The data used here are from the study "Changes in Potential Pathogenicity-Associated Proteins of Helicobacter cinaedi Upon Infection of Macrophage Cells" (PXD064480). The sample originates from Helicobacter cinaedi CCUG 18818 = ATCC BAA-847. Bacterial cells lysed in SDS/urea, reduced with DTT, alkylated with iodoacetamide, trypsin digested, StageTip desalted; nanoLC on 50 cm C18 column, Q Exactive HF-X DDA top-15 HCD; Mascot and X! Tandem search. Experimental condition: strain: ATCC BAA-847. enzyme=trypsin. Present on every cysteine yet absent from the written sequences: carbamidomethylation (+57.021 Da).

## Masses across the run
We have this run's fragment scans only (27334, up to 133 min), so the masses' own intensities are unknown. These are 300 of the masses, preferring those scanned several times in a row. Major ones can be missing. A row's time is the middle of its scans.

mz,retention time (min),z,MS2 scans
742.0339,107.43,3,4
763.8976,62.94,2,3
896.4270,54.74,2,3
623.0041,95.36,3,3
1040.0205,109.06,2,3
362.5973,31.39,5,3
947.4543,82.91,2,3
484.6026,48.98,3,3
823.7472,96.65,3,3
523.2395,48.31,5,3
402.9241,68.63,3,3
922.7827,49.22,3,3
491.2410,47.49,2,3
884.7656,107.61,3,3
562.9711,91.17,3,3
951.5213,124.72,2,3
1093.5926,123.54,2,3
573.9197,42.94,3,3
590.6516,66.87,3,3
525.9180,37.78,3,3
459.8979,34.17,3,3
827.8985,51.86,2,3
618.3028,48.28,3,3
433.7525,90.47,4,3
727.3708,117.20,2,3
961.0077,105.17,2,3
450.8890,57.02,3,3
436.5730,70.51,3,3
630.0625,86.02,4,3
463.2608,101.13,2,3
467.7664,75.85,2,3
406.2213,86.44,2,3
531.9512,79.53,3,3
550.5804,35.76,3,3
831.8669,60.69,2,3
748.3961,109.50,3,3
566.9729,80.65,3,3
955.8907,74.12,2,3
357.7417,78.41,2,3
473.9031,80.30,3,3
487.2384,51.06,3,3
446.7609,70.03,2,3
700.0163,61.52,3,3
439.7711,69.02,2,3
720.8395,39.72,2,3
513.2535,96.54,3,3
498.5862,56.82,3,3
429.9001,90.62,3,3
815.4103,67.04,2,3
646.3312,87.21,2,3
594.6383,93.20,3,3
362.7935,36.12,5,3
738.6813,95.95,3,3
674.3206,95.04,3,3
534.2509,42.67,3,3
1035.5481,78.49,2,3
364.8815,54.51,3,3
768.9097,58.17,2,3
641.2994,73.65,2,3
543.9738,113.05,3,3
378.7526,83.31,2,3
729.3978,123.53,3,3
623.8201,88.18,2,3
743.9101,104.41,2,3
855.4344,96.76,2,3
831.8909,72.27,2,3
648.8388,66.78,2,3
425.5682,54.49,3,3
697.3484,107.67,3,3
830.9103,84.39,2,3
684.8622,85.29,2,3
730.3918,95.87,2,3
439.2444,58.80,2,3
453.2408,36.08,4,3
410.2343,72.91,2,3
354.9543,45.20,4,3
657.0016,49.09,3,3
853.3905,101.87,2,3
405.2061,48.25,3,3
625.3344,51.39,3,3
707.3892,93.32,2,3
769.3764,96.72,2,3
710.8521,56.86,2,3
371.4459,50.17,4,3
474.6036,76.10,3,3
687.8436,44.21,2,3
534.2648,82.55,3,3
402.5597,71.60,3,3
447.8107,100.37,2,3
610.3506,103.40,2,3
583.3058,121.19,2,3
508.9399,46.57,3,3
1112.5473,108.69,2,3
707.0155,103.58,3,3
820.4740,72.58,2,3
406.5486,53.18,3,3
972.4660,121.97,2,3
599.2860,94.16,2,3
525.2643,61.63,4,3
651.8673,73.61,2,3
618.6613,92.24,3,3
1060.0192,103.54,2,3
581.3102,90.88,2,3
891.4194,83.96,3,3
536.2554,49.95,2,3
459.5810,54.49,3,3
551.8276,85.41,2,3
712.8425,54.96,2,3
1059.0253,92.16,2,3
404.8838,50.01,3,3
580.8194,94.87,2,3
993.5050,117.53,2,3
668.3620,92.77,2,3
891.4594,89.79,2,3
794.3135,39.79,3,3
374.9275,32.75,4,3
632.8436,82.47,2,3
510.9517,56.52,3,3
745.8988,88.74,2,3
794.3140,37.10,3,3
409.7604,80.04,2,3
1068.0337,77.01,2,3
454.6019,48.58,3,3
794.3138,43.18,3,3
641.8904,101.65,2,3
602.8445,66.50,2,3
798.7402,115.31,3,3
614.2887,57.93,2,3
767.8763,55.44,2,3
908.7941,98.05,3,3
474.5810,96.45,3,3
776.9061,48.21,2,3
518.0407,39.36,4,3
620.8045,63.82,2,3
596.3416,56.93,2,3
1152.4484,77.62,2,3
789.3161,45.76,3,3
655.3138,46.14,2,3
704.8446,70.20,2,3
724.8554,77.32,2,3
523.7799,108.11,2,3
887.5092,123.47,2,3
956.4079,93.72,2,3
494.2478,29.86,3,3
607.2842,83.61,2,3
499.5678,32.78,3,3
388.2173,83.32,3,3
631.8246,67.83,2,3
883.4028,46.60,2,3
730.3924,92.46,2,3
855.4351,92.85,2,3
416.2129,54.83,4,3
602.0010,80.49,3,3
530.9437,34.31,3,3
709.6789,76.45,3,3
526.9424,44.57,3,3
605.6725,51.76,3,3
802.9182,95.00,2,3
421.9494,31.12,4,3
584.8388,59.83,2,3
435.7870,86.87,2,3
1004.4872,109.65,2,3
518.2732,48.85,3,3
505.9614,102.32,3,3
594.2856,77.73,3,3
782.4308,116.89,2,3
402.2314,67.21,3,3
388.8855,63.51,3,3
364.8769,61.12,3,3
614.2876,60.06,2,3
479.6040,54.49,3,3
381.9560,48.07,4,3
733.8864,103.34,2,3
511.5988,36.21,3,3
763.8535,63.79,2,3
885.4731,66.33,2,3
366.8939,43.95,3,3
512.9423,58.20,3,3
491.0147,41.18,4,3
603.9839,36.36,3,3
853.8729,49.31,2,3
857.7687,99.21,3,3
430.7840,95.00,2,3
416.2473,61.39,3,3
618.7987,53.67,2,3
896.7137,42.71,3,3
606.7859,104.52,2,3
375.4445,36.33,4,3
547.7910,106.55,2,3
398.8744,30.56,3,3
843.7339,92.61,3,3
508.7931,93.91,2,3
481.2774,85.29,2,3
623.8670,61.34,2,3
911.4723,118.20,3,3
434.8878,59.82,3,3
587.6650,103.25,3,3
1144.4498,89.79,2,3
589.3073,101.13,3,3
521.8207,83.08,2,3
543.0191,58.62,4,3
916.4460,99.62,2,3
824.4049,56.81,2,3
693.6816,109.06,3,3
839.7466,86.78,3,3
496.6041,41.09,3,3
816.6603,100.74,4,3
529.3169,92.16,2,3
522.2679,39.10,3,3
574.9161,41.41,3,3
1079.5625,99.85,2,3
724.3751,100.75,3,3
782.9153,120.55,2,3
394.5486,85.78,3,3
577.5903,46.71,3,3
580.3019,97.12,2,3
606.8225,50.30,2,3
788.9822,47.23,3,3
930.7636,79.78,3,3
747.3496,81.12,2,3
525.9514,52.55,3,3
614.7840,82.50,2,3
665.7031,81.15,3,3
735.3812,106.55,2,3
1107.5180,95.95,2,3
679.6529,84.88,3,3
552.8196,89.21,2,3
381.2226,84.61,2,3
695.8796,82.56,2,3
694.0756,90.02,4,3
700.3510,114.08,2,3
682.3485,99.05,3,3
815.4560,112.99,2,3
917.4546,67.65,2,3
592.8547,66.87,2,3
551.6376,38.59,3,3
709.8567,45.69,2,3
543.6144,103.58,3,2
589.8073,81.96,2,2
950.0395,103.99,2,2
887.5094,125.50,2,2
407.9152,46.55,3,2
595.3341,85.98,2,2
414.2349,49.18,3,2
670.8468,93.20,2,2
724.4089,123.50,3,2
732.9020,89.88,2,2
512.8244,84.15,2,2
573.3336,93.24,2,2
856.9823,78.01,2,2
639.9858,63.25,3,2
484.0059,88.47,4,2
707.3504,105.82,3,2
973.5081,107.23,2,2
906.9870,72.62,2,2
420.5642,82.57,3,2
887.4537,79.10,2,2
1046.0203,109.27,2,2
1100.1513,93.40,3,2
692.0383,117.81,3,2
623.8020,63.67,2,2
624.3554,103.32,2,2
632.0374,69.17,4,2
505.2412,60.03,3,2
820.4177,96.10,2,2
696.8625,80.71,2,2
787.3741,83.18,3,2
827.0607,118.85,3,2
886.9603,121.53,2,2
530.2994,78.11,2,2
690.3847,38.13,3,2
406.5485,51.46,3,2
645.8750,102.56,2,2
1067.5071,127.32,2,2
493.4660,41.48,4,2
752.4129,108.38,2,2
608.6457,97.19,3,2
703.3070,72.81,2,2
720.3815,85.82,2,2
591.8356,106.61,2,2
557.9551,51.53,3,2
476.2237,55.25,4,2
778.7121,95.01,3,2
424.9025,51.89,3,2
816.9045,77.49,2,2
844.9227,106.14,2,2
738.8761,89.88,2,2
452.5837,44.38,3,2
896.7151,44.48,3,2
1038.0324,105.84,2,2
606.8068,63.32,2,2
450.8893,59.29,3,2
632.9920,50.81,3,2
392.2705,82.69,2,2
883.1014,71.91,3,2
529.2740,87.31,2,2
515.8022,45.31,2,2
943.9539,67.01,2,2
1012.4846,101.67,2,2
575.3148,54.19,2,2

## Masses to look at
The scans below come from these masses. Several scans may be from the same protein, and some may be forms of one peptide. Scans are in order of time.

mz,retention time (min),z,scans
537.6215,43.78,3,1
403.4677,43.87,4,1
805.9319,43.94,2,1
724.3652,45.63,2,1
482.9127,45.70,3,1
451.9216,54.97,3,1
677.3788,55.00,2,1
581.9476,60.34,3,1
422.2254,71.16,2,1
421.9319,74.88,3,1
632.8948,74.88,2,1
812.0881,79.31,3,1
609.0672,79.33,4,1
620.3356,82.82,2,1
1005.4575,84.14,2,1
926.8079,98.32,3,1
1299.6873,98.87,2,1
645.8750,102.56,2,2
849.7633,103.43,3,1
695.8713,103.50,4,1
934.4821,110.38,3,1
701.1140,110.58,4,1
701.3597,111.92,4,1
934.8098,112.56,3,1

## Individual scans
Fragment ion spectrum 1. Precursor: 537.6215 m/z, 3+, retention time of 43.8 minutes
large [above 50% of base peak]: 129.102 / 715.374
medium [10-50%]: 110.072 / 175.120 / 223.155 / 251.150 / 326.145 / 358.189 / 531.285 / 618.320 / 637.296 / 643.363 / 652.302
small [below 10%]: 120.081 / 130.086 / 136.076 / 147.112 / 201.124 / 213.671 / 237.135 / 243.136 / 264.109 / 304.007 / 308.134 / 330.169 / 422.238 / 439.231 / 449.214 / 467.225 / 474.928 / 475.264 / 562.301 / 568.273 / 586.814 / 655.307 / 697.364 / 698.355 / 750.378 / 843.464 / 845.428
Interpreted peaks: 175.120 (y1), 531.285 (y4), 618.320 (y5), 715.374 (y6), 358.189 (y6^2+), 843.464 (y7), 422.238 (y7^2+), 586.814 (y10^2+), 643.363 (y11^2+), 474.928 (y12^3+), 326.145 (b3), 439.231 (b4), 568.273 (b5), 655.307 (b6), 697.364 (y6-H2O), 698.355 (y6-NH3), 308.134 (b3-H2O), 637.296 (b6-H2O), 750.378 (b7-H2O), 201.124 (SI internal), 223.155 (HI-CO internal), 243.136 (IE internal), 251.150 (HI internal), 330.169 (IES internal), 467.225 (HIES internal), 110.072 (immonium H), 475.264 (y12^3+ isotope)
Sequences that fit: {"STHIESIKPSNLER": "almost certain, 99%"}

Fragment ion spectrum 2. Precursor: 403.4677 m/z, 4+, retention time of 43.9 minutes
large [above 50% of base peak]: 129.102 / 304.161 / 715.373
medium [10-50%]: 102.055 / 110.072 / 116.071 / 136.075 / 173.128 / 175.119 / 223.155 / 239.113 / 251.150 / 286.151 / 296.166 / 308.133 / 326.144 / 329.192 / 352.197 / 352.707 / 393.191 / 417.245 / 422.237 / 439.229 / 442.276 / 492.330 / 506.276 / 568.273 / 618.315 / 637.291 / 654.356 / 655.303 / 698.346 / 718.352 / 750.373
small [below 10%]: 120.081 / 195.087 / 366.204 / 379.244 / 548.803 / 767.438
The same neutral mass as scan 1, at another charge and at about the same time. Recurring here: scan 1's b3, b4, b5, b6, y1, y5, y6 and y7^2+.
Interpreted peaks: 175.119 (y1), 304.161 (y2), 417.245 (y3), 618.315 (y5), 715.373 (y6), 422.237 (y7^2+), 326.144 (b3), 439.229 (b4), 568.273 (b5), 655.303 (b6), 654.356 (b12^2+), 286.151 (y2-H2O), 698.346 (y6-NH3), 308.133 (b3-H2O), 637.291 (b6-H2O), 750.373 (b7-H2O), 239.113 (TH internal), 352.197 (THI internal), 102.055 (immonium E), 110.072 (immonium H)
Sequences that fit: {"STHIESIKPSNLER": "almost certain, 99%"}
Apparently also in the isolation window: LHKLPDIAM(ox)R/3 at m/z 403.90, with 251.150 (b2), 379.244 (b3), 393.191 (y3), 492.330 (b4), 506.276 (y4), 718.352 (y6)

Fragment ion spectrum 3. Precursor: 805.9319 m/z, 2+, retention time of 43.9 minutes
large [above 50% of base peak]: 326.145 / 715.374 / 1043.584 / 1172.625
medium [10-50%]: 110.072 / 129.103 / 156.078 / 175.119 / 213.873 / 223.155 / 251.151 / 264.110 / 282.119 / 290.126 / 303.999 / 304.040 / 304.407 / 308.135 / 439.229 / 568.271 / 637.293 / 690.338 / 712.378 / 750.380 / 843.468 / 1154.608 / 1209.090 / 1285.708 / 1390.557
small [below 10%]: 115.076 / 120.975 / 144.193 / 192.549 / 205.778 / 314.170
The same neutral mass as scan 1, at another charge and at about the same time. The peaks in common include scan 1's b3, b4, b5, y1, y6 and y7.
Interpreted peaks: 175.119 (y1), 715.374 (y6), 843.468 (y7), 1043.584 (y9), 1172.625 (y10), 1285.708 (y11), 326.145 (b3), 439.229 (b4), 568.271 (b5), 1154.608 (y10-H2O), 308.135 (b3-H2O), 637.293 (b6-H2O), 750.380 (b7-H2O), 223.155 (HI-CO internal), 251.151 (HI internal), 110.072 (immonium H)
Sequences that fit: {"STHIESIKPSNLER": "highly likely, 90%"}

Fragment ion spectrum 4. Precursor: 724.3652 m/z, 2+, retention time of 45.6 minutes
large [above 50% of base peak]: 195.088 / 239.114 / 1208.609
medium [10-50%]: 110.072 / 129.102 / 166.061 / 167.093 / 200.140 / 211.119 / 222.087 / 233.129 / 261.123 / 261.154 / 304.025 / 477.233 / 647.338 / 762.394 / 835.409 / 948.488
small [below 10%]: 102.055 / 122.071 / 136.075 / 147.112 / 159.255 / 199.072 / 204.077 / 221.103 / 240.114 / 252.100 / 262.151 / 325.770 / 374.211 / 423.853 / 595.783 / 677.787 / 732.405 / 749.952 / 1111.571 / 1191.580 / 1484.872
Interpreted peaks: 147.112 (y1), 261.154 (y2), 477.233 (y4), 647.338 (y6), 835.409 (y8), 948.488 (y9), 1111.571 (y10), 1208.609 (y11), 239.114 (b2), 129.102 (y1-H2O), 1191.580 (y11-NH3), 221.103 (b2-H2O), 211.119 (a2), 233.129 (PY-CO internal), 261.123 (PY internal), 102.055 (immonium E), 110.072 (immonium H), 136.075 (immonium Y)
Sequences that fit: {"THPYISTGLSENK as its M+1 isotope": "almost certain, 99%"}

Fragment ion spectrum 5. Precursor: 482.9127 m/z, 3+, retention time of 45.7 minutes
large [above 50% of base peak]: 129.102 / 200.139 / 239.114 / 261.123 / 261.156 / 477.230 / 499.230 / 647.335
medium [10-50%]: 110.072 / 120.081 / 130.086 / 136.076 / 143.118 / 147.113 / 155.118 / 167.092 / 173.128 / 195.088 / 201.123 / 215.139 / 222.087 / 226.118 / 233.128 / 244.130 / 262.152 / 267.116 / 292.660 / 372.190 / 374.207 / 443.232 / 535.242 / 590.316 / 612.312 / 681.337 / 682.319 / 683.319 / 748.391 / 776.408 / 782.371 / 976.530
Interpreted peaks: 147.113 (y1), 261.156 (y2), 477.230 (y4), 590.316 (y5), 647.335 (y6), 239.114 (b2), 499.230 (b4), 612.312 (b5), 129.102 (y1-H2O), 130.086 (y1-NH3), 244.130 (y2-NH3), 372.190 (y3-H2O), 681.337 (b6-H2O), 173.128 (IS-CO internal), 201.123 (IS internal), 233.128 (PY-CO internal), 261.123 (PY internal), 374.207 (PYI internal), 110.072 (immonium H), 136.076 (immonium Y)
Sequences that fit: {"THPYISTGLSENK": "almost certain, 99%"}

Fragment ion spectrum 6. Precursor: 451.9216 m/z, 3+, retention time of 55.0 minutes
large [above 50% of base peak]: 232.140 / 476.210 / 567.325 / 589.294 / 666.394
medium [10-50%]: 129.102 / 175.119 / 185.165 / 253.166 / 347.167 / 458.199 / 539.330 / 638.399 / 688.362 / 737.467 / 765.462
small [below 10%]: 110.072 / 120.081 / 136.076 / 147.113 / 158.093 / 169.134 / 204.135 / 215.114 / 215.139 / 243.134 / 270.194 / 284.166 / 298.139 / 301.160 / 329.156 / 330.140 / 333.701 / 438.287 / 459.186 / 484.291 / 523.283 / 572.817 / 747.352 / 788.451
Interpreted peaks: 175.119 (y1), 232.140 (y2), 347.167 (y3), 476.210 (y4), 589.294 (y5), 688.362 (y6), 270.194 (b2), 438.287 (b4), 567.325 (b5), 284.166 (b5^2+), 666.394 (b6), 333.701 (b6^2+), 765.462 (b7), 158.093 (y1-NH3), 215.114 (y2-NH3), 329.156 (y3-H2O), 330.140 (y3-NH3), 458.199 (y4-H2O), 459.186 (y4-NH3), 253.166 (b2-NH3), 539.330 (a5), 638.399 (a6), 737.467 (a7), 215.139 (IE-CO internal), 243.134 (IE internal), 298.139 (PAE internal)
Sequences that fit: {"LRPAEVVIEN(deam)GR": "almost certain, 99%"}

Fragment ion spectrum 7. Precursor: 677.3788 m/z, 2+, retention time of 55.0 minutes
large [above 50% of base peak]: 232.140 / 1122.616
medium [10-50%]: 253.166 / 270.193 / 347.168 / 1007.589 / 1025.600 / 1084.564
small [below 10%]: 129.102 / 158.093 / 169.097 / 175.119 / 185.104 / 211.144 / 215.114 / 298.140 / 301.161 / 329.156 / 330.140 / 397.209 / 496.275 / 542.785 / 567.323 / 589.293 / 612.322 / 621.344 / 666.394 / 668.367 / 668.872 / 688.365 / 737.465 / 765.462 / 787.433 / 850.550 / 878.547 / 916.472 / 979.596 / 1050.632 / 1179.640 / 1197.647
Same neutral mass as scan 6, in a different charge state and at about the same time. The peaks in common include scan 6's b5, b6, b7, y1, y2, y3, y5 and y6.
Interpreted peaks: 175.119 (y1), 232.140 (y2), 347.168 (y3), 589.293 (y5), 688.365 (y6), 787.433 (y7), 916.472 (y8), 1084.564 (y10), 542.785 (y10^2+), 270.193 (b2), 567.323 (b5), 666.394 (b6), 765.462 (b7), 878.547 (b8), 1007.589 (b9), 1122.616 (b10), 1179.640 (b11), 158.093 (y1-NH3), 215.114 (y2-NH3), 329.156 (y3-H2O), 330.140 (y3-NH3), 612.322 (y11-NH3^2+), 253.166 (b2-NH3), 737.465 (a7), 850.550 (a8), 979.596 (a9), 668.367 (prec-H2O^2+), 169.097 (PA internal), 298.140 (PAE internal), 397.209 (PAEV internal), 496.275 (PAEVV internal), 668.872 (prec-H2O^2+ isotope)
Sequences that fit: {"LRPAEVVIEN(deam)GR": "almost certain, 99%"}

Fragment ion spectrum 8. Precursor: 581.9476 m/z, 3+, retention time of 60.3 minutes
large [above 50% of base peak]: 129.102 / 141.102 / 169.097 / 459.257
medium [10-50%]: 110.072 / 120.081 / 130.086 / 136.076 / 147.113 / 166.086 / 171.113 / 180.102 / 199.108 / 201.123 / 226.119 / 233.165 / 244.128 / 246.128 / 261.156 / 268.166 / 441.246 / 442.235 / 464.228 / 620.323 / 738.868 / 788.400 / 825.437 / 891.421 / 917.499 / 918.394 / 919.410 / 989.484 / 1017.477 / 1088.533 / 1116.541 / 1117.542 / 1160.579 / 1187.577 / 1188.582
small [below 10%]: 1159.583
Interpreted peaks: 147.113 (y1), 825.437 (y7), 919.410 (b7), 129.102 (y1-H2O), 130.086 (y1-NH3), 110.072 (immonium H), 136.076 (immonium Y)
Sequences that fit: {"M(ox)KDIDYHTLAETYK": "about even, 60%"}

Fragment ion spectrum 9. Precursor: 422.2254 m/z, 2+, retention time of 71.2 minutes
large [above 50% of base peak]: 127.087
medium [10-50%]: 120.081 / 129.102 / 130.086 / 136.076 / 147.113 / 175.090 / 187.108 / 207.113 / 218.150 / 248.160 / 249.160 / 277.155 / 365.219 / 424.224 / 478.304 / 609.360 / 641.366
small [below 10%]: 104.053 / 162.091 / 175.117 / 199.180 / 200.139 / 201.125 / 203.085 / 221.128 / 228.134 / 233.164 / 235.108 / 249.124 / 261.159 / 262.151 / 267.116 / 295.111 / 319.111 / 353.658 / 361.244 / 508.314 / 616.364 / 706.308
Interpreted peaks: 147.113 (y1), 218.150 (y2), 365.219 (y3), 478.304 (y4), 641.366 (y5), 203.085 (b2), 129.102 (y1-H2O), 130.086 (y1-NH3), 200.139 (y2-H2O), 201.125 (y2-NH3), 175.090 (a2), 233.164 (IF-CO internal), 249.160 (YI-CO internal), 261.159 (IF internal), 267.116 (MY-CO internal), 277.155 (YI internal), 295.111 (MY internal), 424.224 (YIF internal), 104.053 (immonium M), 120.081 (immonium F), 136.076 (immonium Y)
Sequences that fit: {"AMYIFAK": "almost certain, 99%"}

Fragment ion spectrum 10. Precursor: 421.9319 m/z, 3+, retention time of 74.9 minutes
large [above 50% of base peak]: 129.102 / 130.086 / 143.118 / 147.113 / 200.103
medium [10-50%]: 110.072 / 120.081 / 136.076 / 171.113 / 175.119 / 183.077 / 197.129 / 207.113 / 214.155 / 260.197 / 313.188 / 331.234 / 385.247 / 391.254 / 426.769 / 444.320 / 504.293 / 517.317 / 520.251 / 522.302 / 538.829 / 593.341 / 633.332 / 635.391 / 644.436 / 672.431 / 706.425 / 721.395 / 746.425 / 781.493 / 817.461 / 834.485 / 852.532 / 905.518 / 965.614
Interpreted peaks: 147.113 (y1), 260.197 (y2), 331.234 (y3), 444.320 (y4), 644.436 (y6), 781.493 (y7), 391.254 (y7^2+), 852.532 (y8), 426.769 (y8^2+), 965.614 (y9), 171.113 (b2), 129.102 (y1-H2O), 130.086 (y1-NH3), 538.829 (y10-NH3^2+), 143.118 (a2), 200.103 (AQ internal), 313.188 (AQL internal), 385.247 (SLIA internal), 110.072 (immonium H)
Sequences that fit: {"VAQLAHSLIALK": "almost certain, 99%"}

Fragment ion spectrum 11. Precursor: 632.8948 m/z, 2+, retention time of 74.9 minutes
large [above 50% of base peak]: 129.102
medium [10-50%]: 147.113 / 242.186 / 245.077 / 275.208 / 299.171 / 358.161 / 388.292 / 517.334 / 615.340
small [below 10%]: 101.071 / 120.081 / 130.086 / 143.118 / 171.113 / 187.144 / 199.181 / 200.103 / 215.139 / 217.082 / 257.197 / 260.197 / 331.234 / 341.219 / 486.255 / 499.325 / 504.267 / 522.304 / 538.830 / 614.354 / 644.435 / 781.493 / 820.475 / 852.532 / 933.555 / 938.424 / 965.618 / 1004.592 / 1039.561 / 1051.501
Interpreted peaks: 147.113 (y1), 260.197 (y2), 331.234 (y3), 644.435 (y6), 781.493 (y7), 852.532 (y8), 965.618 (y9), 171.113 (b2), 299.171 (b3), 820.475 (b8), 933.555 (b9), 1004.592 (b10), 129.102 (y1-H2O), 130.086 (y1-NH3), 242.186 (y2-H2O), 538.830 (y10-NH3^2+), 143.118 (a2), 101.071 (immonium Q)
Sequences that fit: {"VAQLAHSLIALK as its M+1 isotope": "almost certain, 99%"}

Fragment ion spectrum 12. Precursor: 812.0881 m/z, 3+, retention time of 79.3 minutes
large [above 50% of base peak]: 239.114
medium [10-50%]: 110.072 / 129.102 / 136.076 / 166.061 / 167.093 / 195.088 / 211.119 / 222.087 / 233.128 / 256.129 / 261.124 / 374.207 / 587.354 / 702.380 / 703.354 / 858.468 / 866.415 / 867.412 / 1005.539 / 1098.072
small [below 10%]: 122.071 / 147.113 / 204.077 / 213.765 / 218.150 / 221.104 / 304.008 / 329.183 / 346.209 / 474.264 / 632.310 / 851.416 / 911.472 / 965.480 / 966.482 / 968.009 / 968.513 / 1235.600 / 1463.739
Interpreted peaks: 147.113 (y1), 218.150 (y2), 346.209 (y3), 474.264 (y4), 587.354 (y5), 702.380 (y6), 858.468 (y8), 1005.539 (y9), 1463.739 (y13), 911.472 (y17^2+), 968.009 (y18^2+), 1098.072 (y20^2+), 239.114 (b2), 129.102 (y1-H2O), 329.183 (y3-NH3), 221.104 (b2-H2O), 211.119 (a2), 233.128 (PY-CO internal), 261.124 (PY internal), 374.207 (PYI internal), 110.072 (immonium H), 136.076 (immonium Y), 968.513 (y18^2+ isotope)
Sequences that fit: {"THPYISTGLSENKFGVDIQQAK as its M+1 isotope": "almost certain, 99%"}

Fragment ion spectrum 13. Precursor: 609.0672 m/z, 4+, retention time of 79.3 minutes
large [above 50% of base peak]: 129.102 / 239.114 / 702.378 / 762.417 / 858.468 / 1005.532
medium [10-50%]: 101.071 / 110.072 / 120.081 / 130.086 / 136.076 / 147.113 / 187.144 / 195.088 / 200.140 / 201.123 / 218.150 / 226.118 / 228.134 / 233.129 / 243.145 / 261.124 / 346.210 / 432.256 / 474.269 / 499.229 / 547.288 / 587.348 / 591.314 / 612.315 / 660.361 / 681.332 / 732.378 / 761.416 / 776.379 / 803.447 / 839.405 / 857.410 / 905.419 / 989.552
Relative to scan 5, this peptide measures about 986.52 Da heavier. The peaks in common include scan 5's b2, b4, b5 and y1.
Interpreted peaks: 147.113 (y1), 218.150 (y2), 346.210 (y3), 474.269 (y4), 587.348 (y5), 702.378 (y6), 858.468 (y8), 1005.532 (y9), 732.378 (y13^2+), 239.114 (b2), 499.229 (b4), 612.315 (b5), 857.410 (b8), 129.102 (y1-H2O), 130.086 (y1-NH3), 200.140 (y2-H2O), 201.123 (y2-NH3), 681.332 (b6-H2O), 839.405 (b8-H2O), 233.129 (PY-CO internal), 243.145 (NK internal), 261.124 (PY internal), 101.071 (immonium Q), 110.072 (immonium H), 120.081 (immonium F), 136.076 (immonium Y)
Sequences that fit: {"THPYISTGLSENKFGVDIQQAK": "almost certain, 99%"}

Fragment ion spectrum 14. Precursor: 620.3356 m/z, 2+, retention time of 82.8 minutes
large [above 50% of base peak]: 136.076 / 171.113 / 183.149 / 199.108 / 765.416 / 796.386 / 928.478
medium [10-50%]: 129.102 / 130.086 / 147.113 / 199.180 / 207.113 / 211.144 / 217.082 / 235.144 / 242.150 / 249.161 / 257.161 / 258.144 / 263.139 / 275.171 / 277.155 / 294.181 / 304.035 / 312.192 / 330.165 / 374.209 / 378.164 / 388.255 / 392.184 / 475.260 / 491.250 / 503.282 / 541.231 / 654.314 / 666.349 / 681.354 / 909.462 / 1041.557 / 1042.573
Interpreted peaks: 147.113 (y1), 275.171 (y2), 388.255 (y3), 503.282 (y4), 666.349 (y5), 765.416 (y6), 928.478 (y7), 1041.557 (y8), 199.108 (b2), 312.192 (b3), 475.260 (b4), 129.102 (y1-H2O), 130.086 (y1-NH3), 257.161 (y2-H2O), 258.144 (y2-NH3), 374.209 (y6-H2O^2+), 294.181 (b3-H2O), 171.113 (a2), 183.149 (PL-CO internal), 211.144 (PL internal), 235.144 (YV-CO internal), 242.150 (LQ internal), 249.161 (LY-CO internal), 263.139 (YV internal), 277.155 (LY internal), 378.164 (VYD internal), 392.184 (YDL internal), 491.250 (VYDL internal), 541.231 (YVYD internal), 136.076 (immonium Y)
Sequences that fit: {"TPLYVYDLQK": "almost certain, 99%"}

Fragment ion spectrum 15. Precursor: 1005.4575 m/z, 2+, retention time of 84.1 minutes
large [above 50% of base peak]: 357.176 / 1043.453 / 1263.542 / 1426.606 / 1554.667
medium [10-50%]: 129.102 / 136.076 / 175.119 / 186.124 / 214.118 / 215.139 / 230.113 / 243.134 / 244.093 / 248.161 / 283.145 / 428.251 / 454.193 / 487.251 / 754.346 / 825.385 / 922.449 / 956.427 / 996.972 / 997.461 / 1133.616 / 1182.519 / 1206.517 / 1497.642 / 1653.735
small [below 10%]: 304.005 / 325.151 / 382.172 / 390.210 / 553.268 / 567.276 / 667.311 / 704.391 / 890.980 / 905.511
Interpreted peaks: 175.119 (y1), 390.210 (y3), 553.268 (y4), 667.311 (y5), 754.346 (y6), 825.385 (y7), 956.427 (y8), 1043.453 (y9), 1206.517 (y10), 1263.542 (y11), 1426.606 (y12), 1497.642 (y13), 1554.667 (y14), 1653.735 (y15), 243.134 (b2), 357.176 (b3), 567.276 (b6-NH3), 215.139 (a2), 186.124 (NV-CO internal), 214.118 (NV internal), 244.093 (EN internal), 136.076 (immonium Y)
Sequences that fit: {"IENVGAYGYSMASNYNTR": "almost certain, 99%"}

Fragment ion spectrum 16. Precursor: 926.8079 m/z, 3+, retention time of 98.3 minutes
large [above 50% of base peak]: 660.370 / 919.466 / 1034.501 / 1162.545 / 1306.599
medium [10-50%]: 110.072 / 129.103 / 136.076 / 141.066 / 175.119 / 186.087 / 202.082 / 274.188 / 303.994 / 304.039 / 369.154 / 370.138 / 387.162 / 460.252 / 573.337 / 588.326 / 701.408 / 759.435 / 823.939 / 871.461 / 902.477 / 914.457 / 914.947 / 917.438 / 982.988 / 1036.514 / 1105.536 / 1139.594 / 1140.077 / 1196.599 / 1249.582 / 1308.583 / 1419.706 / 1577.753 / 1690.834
Interpreted peaks: 175.119 (y1), 274.188 (y2), 460.252 (y4), 573.337 (y5), 660.370 (y6), 759.435 (y7), 919.466 (y8), 1034.501 (y9), 1105.536 (y10), 1162.545 (y11), 1249.582 (y12), 1306.599 (y13), 1419.706 (y14), 1577.753 (y16), 1690.834 (y17), 914.457 (y18^2+), 982.988 (y19^2+), 1139.594 (y22^2+), 186.087 (b2), 387.162 (b4), 369.154 (b4-H2O), 370.138 (b4-NH3), 202.082 (NS internal), 110.072 (immonium H)
Sequences that fit: {"ANSNLSIIHHLGTLGSGADCVSIGEVR as its M+1 isotope": "almost certain, 99%"}

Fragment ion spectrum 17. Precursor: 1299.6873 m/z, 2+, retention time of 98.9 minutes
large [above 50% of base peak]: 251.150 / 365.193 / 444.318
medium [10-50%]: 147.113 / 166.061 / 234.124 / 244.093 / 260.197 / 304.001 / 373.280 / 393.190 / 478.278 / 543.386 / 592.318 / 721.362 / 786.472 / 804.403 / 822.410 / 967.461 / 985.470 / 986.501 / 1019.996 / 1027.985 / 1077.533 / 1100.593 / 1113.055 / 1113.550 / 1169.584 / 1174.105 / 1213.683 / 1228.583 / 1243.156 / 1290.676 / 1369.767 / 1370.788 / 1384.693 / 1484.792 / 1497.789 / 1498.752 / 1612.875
Interpreted peaks: nothing assigned
Sequences that fit: no reliable match

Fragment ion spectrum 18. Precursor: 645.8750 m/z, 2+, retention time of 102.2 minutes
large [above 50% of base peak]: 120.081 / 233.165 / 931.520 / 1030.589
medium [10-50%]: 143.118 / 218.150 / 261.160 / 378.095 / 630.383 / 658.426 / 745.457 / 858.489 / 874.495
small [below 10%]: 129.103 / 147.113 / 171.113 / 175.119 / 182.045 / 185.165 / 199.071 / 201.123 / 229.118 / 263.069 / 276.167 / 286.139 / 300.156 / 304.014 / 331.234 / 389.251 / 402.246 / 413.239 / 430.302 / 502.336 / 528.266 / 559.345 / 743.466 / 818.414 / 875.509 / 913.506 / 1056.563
Interpreted peaks: 175.119 (y1), 276.167 (y2), 389.251 (y3), 502.336 (y4), 658.426 (y6), 745.457 (y7), 874.495 (y8), 931.520 (y9), 1030.589 (y10), 261.160 (b2), 913.506 (y9-H2O), 233.165 (a2), 120.081 (immonium F)
Sequences that fit: {"FLVGESGVLLTR": "almost certain, 99%"}
Apparently also in the isolation window: GIDM(ox)DIAEVIAK/2 at m/z 645.83, with 147.113 (y1), 171.113 (b2), 218.150 (y2), 286.139 (b3), 331.234 (y3), 430.302 (y4), 559.345 (y5), 630.383 (y6), 743.466 (y7), 858.489 (y8)

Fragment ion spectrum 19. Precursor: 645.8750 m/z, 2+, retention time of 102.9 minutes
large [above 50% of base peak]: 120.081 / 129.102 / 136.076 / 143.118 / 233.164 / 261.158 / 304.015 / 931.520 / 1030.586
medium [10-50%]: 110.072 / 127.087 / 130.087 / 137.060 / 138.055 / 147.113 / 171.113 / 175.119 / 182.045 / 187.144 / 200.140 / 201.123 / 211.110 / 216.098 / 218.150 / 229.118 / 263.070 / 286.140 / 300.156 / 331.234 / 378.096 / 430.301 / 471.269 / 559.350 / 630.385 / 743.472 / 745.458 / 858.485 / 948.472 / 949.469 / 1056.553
The same precursor as scan 18. Recurring here: that scan's b2, y1, y7, y9 and y10.
Interpreted peaks: 175.119 (y1), 745.458 (y7), 931.520 (y9), 1030.586 (y10), 261.158 (b2), 233.164 (a2), 286.140 (VGE internal), 120.081 (immonium F)
Sequences that fit: {"FLVGESGVLLTR": "highly likely, 90%"}

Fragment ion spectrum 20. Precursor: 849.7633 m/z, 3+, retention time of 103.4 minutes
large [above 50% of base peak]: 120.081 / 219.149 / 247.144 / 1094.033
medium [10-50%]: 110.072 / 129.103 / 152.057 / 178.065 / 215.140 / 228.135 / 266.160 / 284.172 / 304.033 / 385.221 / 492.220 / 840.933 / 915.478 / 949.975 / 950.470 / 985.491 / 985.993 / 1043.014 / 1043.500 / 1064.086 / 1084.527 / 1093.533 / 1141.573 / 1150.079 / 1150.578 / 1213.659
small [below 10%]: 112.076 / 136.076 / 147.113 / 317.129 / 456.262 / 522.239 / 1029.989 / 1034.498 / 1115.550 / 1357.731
Interpreted peaks: 147.113 (y1), 284.172 (y2), 385.221 (y3), 456.262 (y4), 949.975 (y16^2+), 985.491 (y17^2+), 1043.014 (y18^2+), 1093.533 (y19^2+), 1150.079 (y20^2+), 247.144 (b2), 129.103 (y1-H2O), 266.160 (y2-H2O), 1034.498 (y18-NH3^2+), 1084.527 (y19-H2O^2+), 1141.573 (y20-NH3^2+), 219.149 (a2), 215.140 (IT internal), 317.129 (AMN internal), 110.072 (immonium H), 120.081 (immonium F), 136.076 (immonium Y), 950.470 (y16^2+ isotope), 985.993 (y17^2+ isotope), 1094.033 (y19^2+ isotope), 1150.578 (y20^2+ isotope)
Sequences that fit: {"FVITDAAMNDLMRPTLYHATHK as its M+2 isotope": "highly likely, 90%"}

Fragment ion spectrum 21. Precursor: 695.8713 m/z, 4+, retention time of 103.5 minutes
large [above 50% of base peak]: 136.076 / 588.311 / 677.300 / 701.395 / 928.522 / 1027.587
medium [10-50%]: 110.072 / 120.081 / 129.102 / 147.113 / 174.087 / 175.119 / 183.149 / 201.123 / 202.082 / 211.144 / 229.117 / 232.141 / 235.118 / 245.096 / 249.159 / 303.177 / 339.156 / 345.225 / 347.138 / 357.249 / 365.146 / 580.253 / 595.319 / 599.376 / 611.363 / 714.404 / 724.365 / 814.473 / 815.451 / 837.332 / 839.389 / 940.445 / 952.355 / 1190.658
Interpreted peaks: 147.113 (y1), 357.249 (y3), 599.376 (y5), 714.404 (y6), 815.451 (y7), 202.082 (b2), 129.102 (y1-H2O), 724.365 (b13-H2O^2+), 174.087 (a2), 110.072 (immonium H), 120.081 (immonium F)
Sequences that fit: {"NSPHIEPVGIHFHIGSQLTDIEPIK as its M+2 isotope": "highly likely, 90%"}

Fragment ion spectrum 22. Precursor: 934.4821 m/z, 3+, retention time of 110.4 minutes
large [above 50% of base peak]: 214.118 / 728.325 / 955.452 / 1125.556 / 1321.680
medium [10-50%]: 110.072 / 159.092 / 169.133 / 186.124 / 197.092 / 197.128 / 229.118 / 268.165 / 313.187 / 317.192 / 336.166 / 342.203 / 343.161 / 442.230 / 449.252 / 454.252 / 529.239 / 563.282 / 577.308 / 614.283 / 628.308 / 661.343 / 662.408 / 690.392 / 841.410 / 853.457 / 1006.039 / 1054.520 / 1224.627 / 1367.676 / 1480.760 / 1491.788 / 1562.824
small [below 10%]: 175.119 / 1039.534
Interpreted peaks: 175.119 (y1), 317.192 (y3), 454.252 (y4), 614.283 (y5), 728.325 (y6), 841.410 (y7), 955.452 (y8), 1054.520 (y9), 1125.556 (y10), 563.282 (y10^2+), 1224.627 (y11), 1321.680 (y12), 661.343 (y12^2+), 1491.788 (y14), 1562.824 (y15), 1006.039 (y19^2+), 214.118 (b2), 313.187 (b3), 442.230 (b4), 628.308 (b5), 1367.676 (b12), 1480.760 (b13), 197.092 (b2-NH3), 186.124 (a2), 169.133 (PV-CO internal), 197.128 (PV internal), 229.118 (VE internal), 268.165 (GLP internal), 336.166 (PTH internal), 343.161 (NVE internal), 449.252 (PTHI internal), 529.239 (NVEW internal), 577.308 (PTHIAG internal), 110.072 (immonium H), 159.092 (immonium W)
Sequences that fit: {"VNVEWYPTHIAGLPVAVNINCHAAR": "almost certain, 99%"}

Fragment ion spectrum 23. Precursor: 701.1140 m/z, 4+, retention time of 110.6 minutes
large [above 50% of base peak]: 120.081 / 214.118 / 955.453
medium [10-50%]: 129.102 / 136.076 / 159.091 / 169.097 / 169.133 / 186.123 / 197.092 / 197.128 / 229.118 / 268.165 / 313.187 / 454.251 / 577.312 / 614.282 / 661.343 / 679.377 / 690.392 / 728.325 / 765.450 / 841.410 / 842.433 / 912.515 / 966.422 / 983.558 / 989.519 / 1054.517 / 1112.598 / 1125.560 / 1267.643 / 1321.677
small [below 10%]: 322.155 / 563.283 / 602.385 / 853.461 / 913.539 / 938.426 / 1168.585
Same neutral mass as scan 22, in a different charge state and at about the same time. The peaks in common include scan 22's y6, y7, y8, y9, y10, y10^2+, y12 and y12^2+.
Interpreted peaks: 454.251 (y4), 614.282 (y5), 728.325 (y6), 841.410 (y7), 955.453 (y8), 1054.517 (y9), 1125.560 (y10), 563.283 (y10^2+), 1321.677 (y12), 661.343 (y12^2+), 214.118 (b2), 313.187 (b3), 938.426 (y8-NH3), 197.092 (b2-NH3), 186.123 (a2), 169.133 (PV-CO internal), 197.128 (PV internal), 229.118 (VE internal), 268.165 (GLP internal), 577.312 (PTHIAG internal), 136.076 (immonium Y), 159.091 (immonium W)
Sequences that fit: {"VNVEWYPTHIAGLPVAVNINCHAAR": "highly likely, 90%"}

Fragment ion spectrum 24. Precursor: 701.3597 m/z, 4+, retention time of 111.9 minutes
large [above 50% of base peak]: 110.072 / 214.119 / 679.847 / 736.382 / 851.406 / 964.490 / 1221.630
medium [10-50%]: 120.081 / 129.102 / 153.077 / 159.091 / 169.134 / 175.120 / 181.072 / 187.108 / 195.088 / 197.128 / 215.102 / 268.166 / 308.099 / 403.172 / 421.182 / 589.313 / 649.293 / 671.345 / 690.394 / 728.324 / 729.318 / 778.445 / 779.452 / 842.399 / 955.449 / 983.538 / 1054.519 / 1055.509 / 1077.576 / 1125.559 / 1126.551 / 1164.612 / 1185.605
Against scan 23, this peptide measures about 0.98 Da heavier. Recurring here: scan 23's y6, y8, y9 and y10. Shifted by that mass: scan 23's b2 to 215.102.
Interpreted peaks: 175.120 (y1), 728.324 (y6), 955.449 (y8), 1054.519 (y9), 1125.559 (y10), 215.102 (b2), 187.108 (a2), 268.166 (GLP internal), 110.072 (immonium H), 159.091 (immonium W)
Sequences that fit: {"VN(deam)VEWYPTHIAGLPVAVNINCHAAR": "highly likely, 85%", "VNVEWYPTHIAGLPVAVNINCHAAR as its M+1 isotope": "less likely, 5%"}

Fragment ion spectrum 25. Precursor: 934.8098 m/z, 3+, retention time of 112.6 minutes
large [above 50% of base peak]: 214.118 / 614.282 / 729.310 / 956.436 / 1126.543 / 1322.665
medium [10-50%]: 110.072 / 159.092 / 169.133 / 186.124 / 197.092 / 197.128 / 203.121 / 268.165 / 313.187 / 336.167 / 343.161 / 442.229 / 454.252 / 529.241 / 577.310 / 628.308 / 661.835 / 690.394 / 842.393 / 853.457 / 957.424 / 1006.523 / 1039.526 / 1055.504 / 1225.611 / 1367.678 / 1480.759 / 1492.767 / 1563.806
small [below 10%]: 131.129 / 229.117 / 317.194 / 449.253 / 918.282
Against scan 23, the neutral mass is about 0.98 Da heavier. Recurring here: scan 23's b2, b3, y4 and y5. Moved by the same mass: that scan's y6 to 729.310, y7 to 842.393, y8 to 956.436, y9 to 1055.504, y12 to 1322.665.
Interpreted peaks: 317.194 (y3), 454.252 (y4), 614.282 (y5), 729.310 (y6), 842.393 (y7), 956.436 (y8), 1055.504 (y9), 1225.611 (y11), 1322.665 (y12), 661.835 (y12^2+), 1492.767 (y14), 1563.806 (y15), 1006.523 (y19^2+), 214.118 (b2), 313.187 (b3), 442.229 (b4), 628.308 (b5), 1367.678 (b12), 1480.759 (b13), 197.092 (b2-NH3), 186.124 (a2), 169.133 (PV-CO internal), 197.128 (PV internal), 229.117 (VE internal), 268.165 (GLP internal), 336.167 (PTH internal), 343.161 (NVE internal), 449.253 (PTHI internal), 529.241 (NVEW internal), 577.310 (PTHIAG internal), 110.072 (immonium H), 159.092 (immonium W)
Sequences that fit: {"VNVEWYPTHIAGLPVAVNIN(deam)CHAAR": "almost certain, 99%"}

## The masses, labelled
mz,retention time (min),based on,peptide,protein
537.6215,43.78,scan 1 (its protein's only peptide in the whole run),STHIESIKPSNLER,oppC (rests on one peptide)
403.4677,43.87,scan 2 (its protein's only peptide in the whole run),STHIESIKPSNLER,oppC (rests on one peptide)
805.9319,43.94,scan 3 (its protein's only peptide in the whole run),STHIESIKPSNLER,oppC (rests on one peptide)
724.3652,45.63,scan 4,THPYISTGLSENK as its M+1 isotope,lysA
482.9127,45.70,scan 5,THPYISTGLSENK,lysA
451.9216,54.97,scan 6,LRPAEVVIEN(deam)GR,lysA
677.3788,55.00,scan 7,LRPAEVVIEN(deam)GR,lysA
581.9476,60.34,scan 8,M(ox)KDIDYHTLAETYK (uncertain),"lysA, if the peptide is right"
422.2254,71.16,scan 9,AMYIFAK,lysA
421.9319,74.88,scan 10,VAQLAHSLIALK,lysA
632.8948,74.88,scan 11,VAQLAHSLIALK as its M+1 isotope,lysA
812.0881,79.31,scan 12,THPYISTGLSENKFGVDIQQAK as its M+1 isotope,lysA
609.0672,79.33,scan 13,THPYISTGLSENKFGVDIQQAK,lysA
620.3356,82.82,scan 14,TPLYVYDLQK,lysA
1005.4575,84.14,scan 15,IENVGAYGYSMASNYNTR,lysA
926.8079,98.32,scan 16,ANSNLSIIHHLGTLGSGADCVSIGEVR as its M+1 isotope,lysA
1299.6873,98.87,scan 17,not assigned,-
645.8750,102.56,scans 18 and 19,FLVGESGVLLTR,lysA
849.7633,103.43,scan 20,FVITDAAMNDLMRPTLYHATHK as its M+2 isotope,lysA
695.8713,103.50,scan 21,NSPHIEPVGIHFHIGSQLTDIEPIK as its M+2 isotope,lysA
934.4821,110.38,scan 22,VNVEWYPTHIAGLPVAVNINCHAAR,Fumarate hydratase (A0AAI8MND8)
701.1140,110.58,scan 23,VNVEWYPTHIAGLPVAVNINCHAAR,Fumarate hydratase (A0AAI8MND8)
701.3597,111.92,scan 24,VN(deam)VEWYPTHIAGLPVAVNINCHAAR,Fumarate hydratase (A0AAI8MND8)
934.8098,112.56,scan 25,VNVEWYPTHIAGLPVAVNIN(deam)CHAAR,Fumarate hydratase (A0AAI8MND8)

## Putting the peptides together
- Scans 4, 5, 6, 7, 9, 10, 11, 12, 13, 14, 15, 16, 18, 19, 20 and 21: 11 peptides of Diaminopimelate decarboxylase (lysA, A0AAI8MMP0). These scans cover residues 15-24, 49-75, 146-199, 205-216, 265-276, 288-309 and 365-394 of its 436 residues. Scan 8 may belong here too.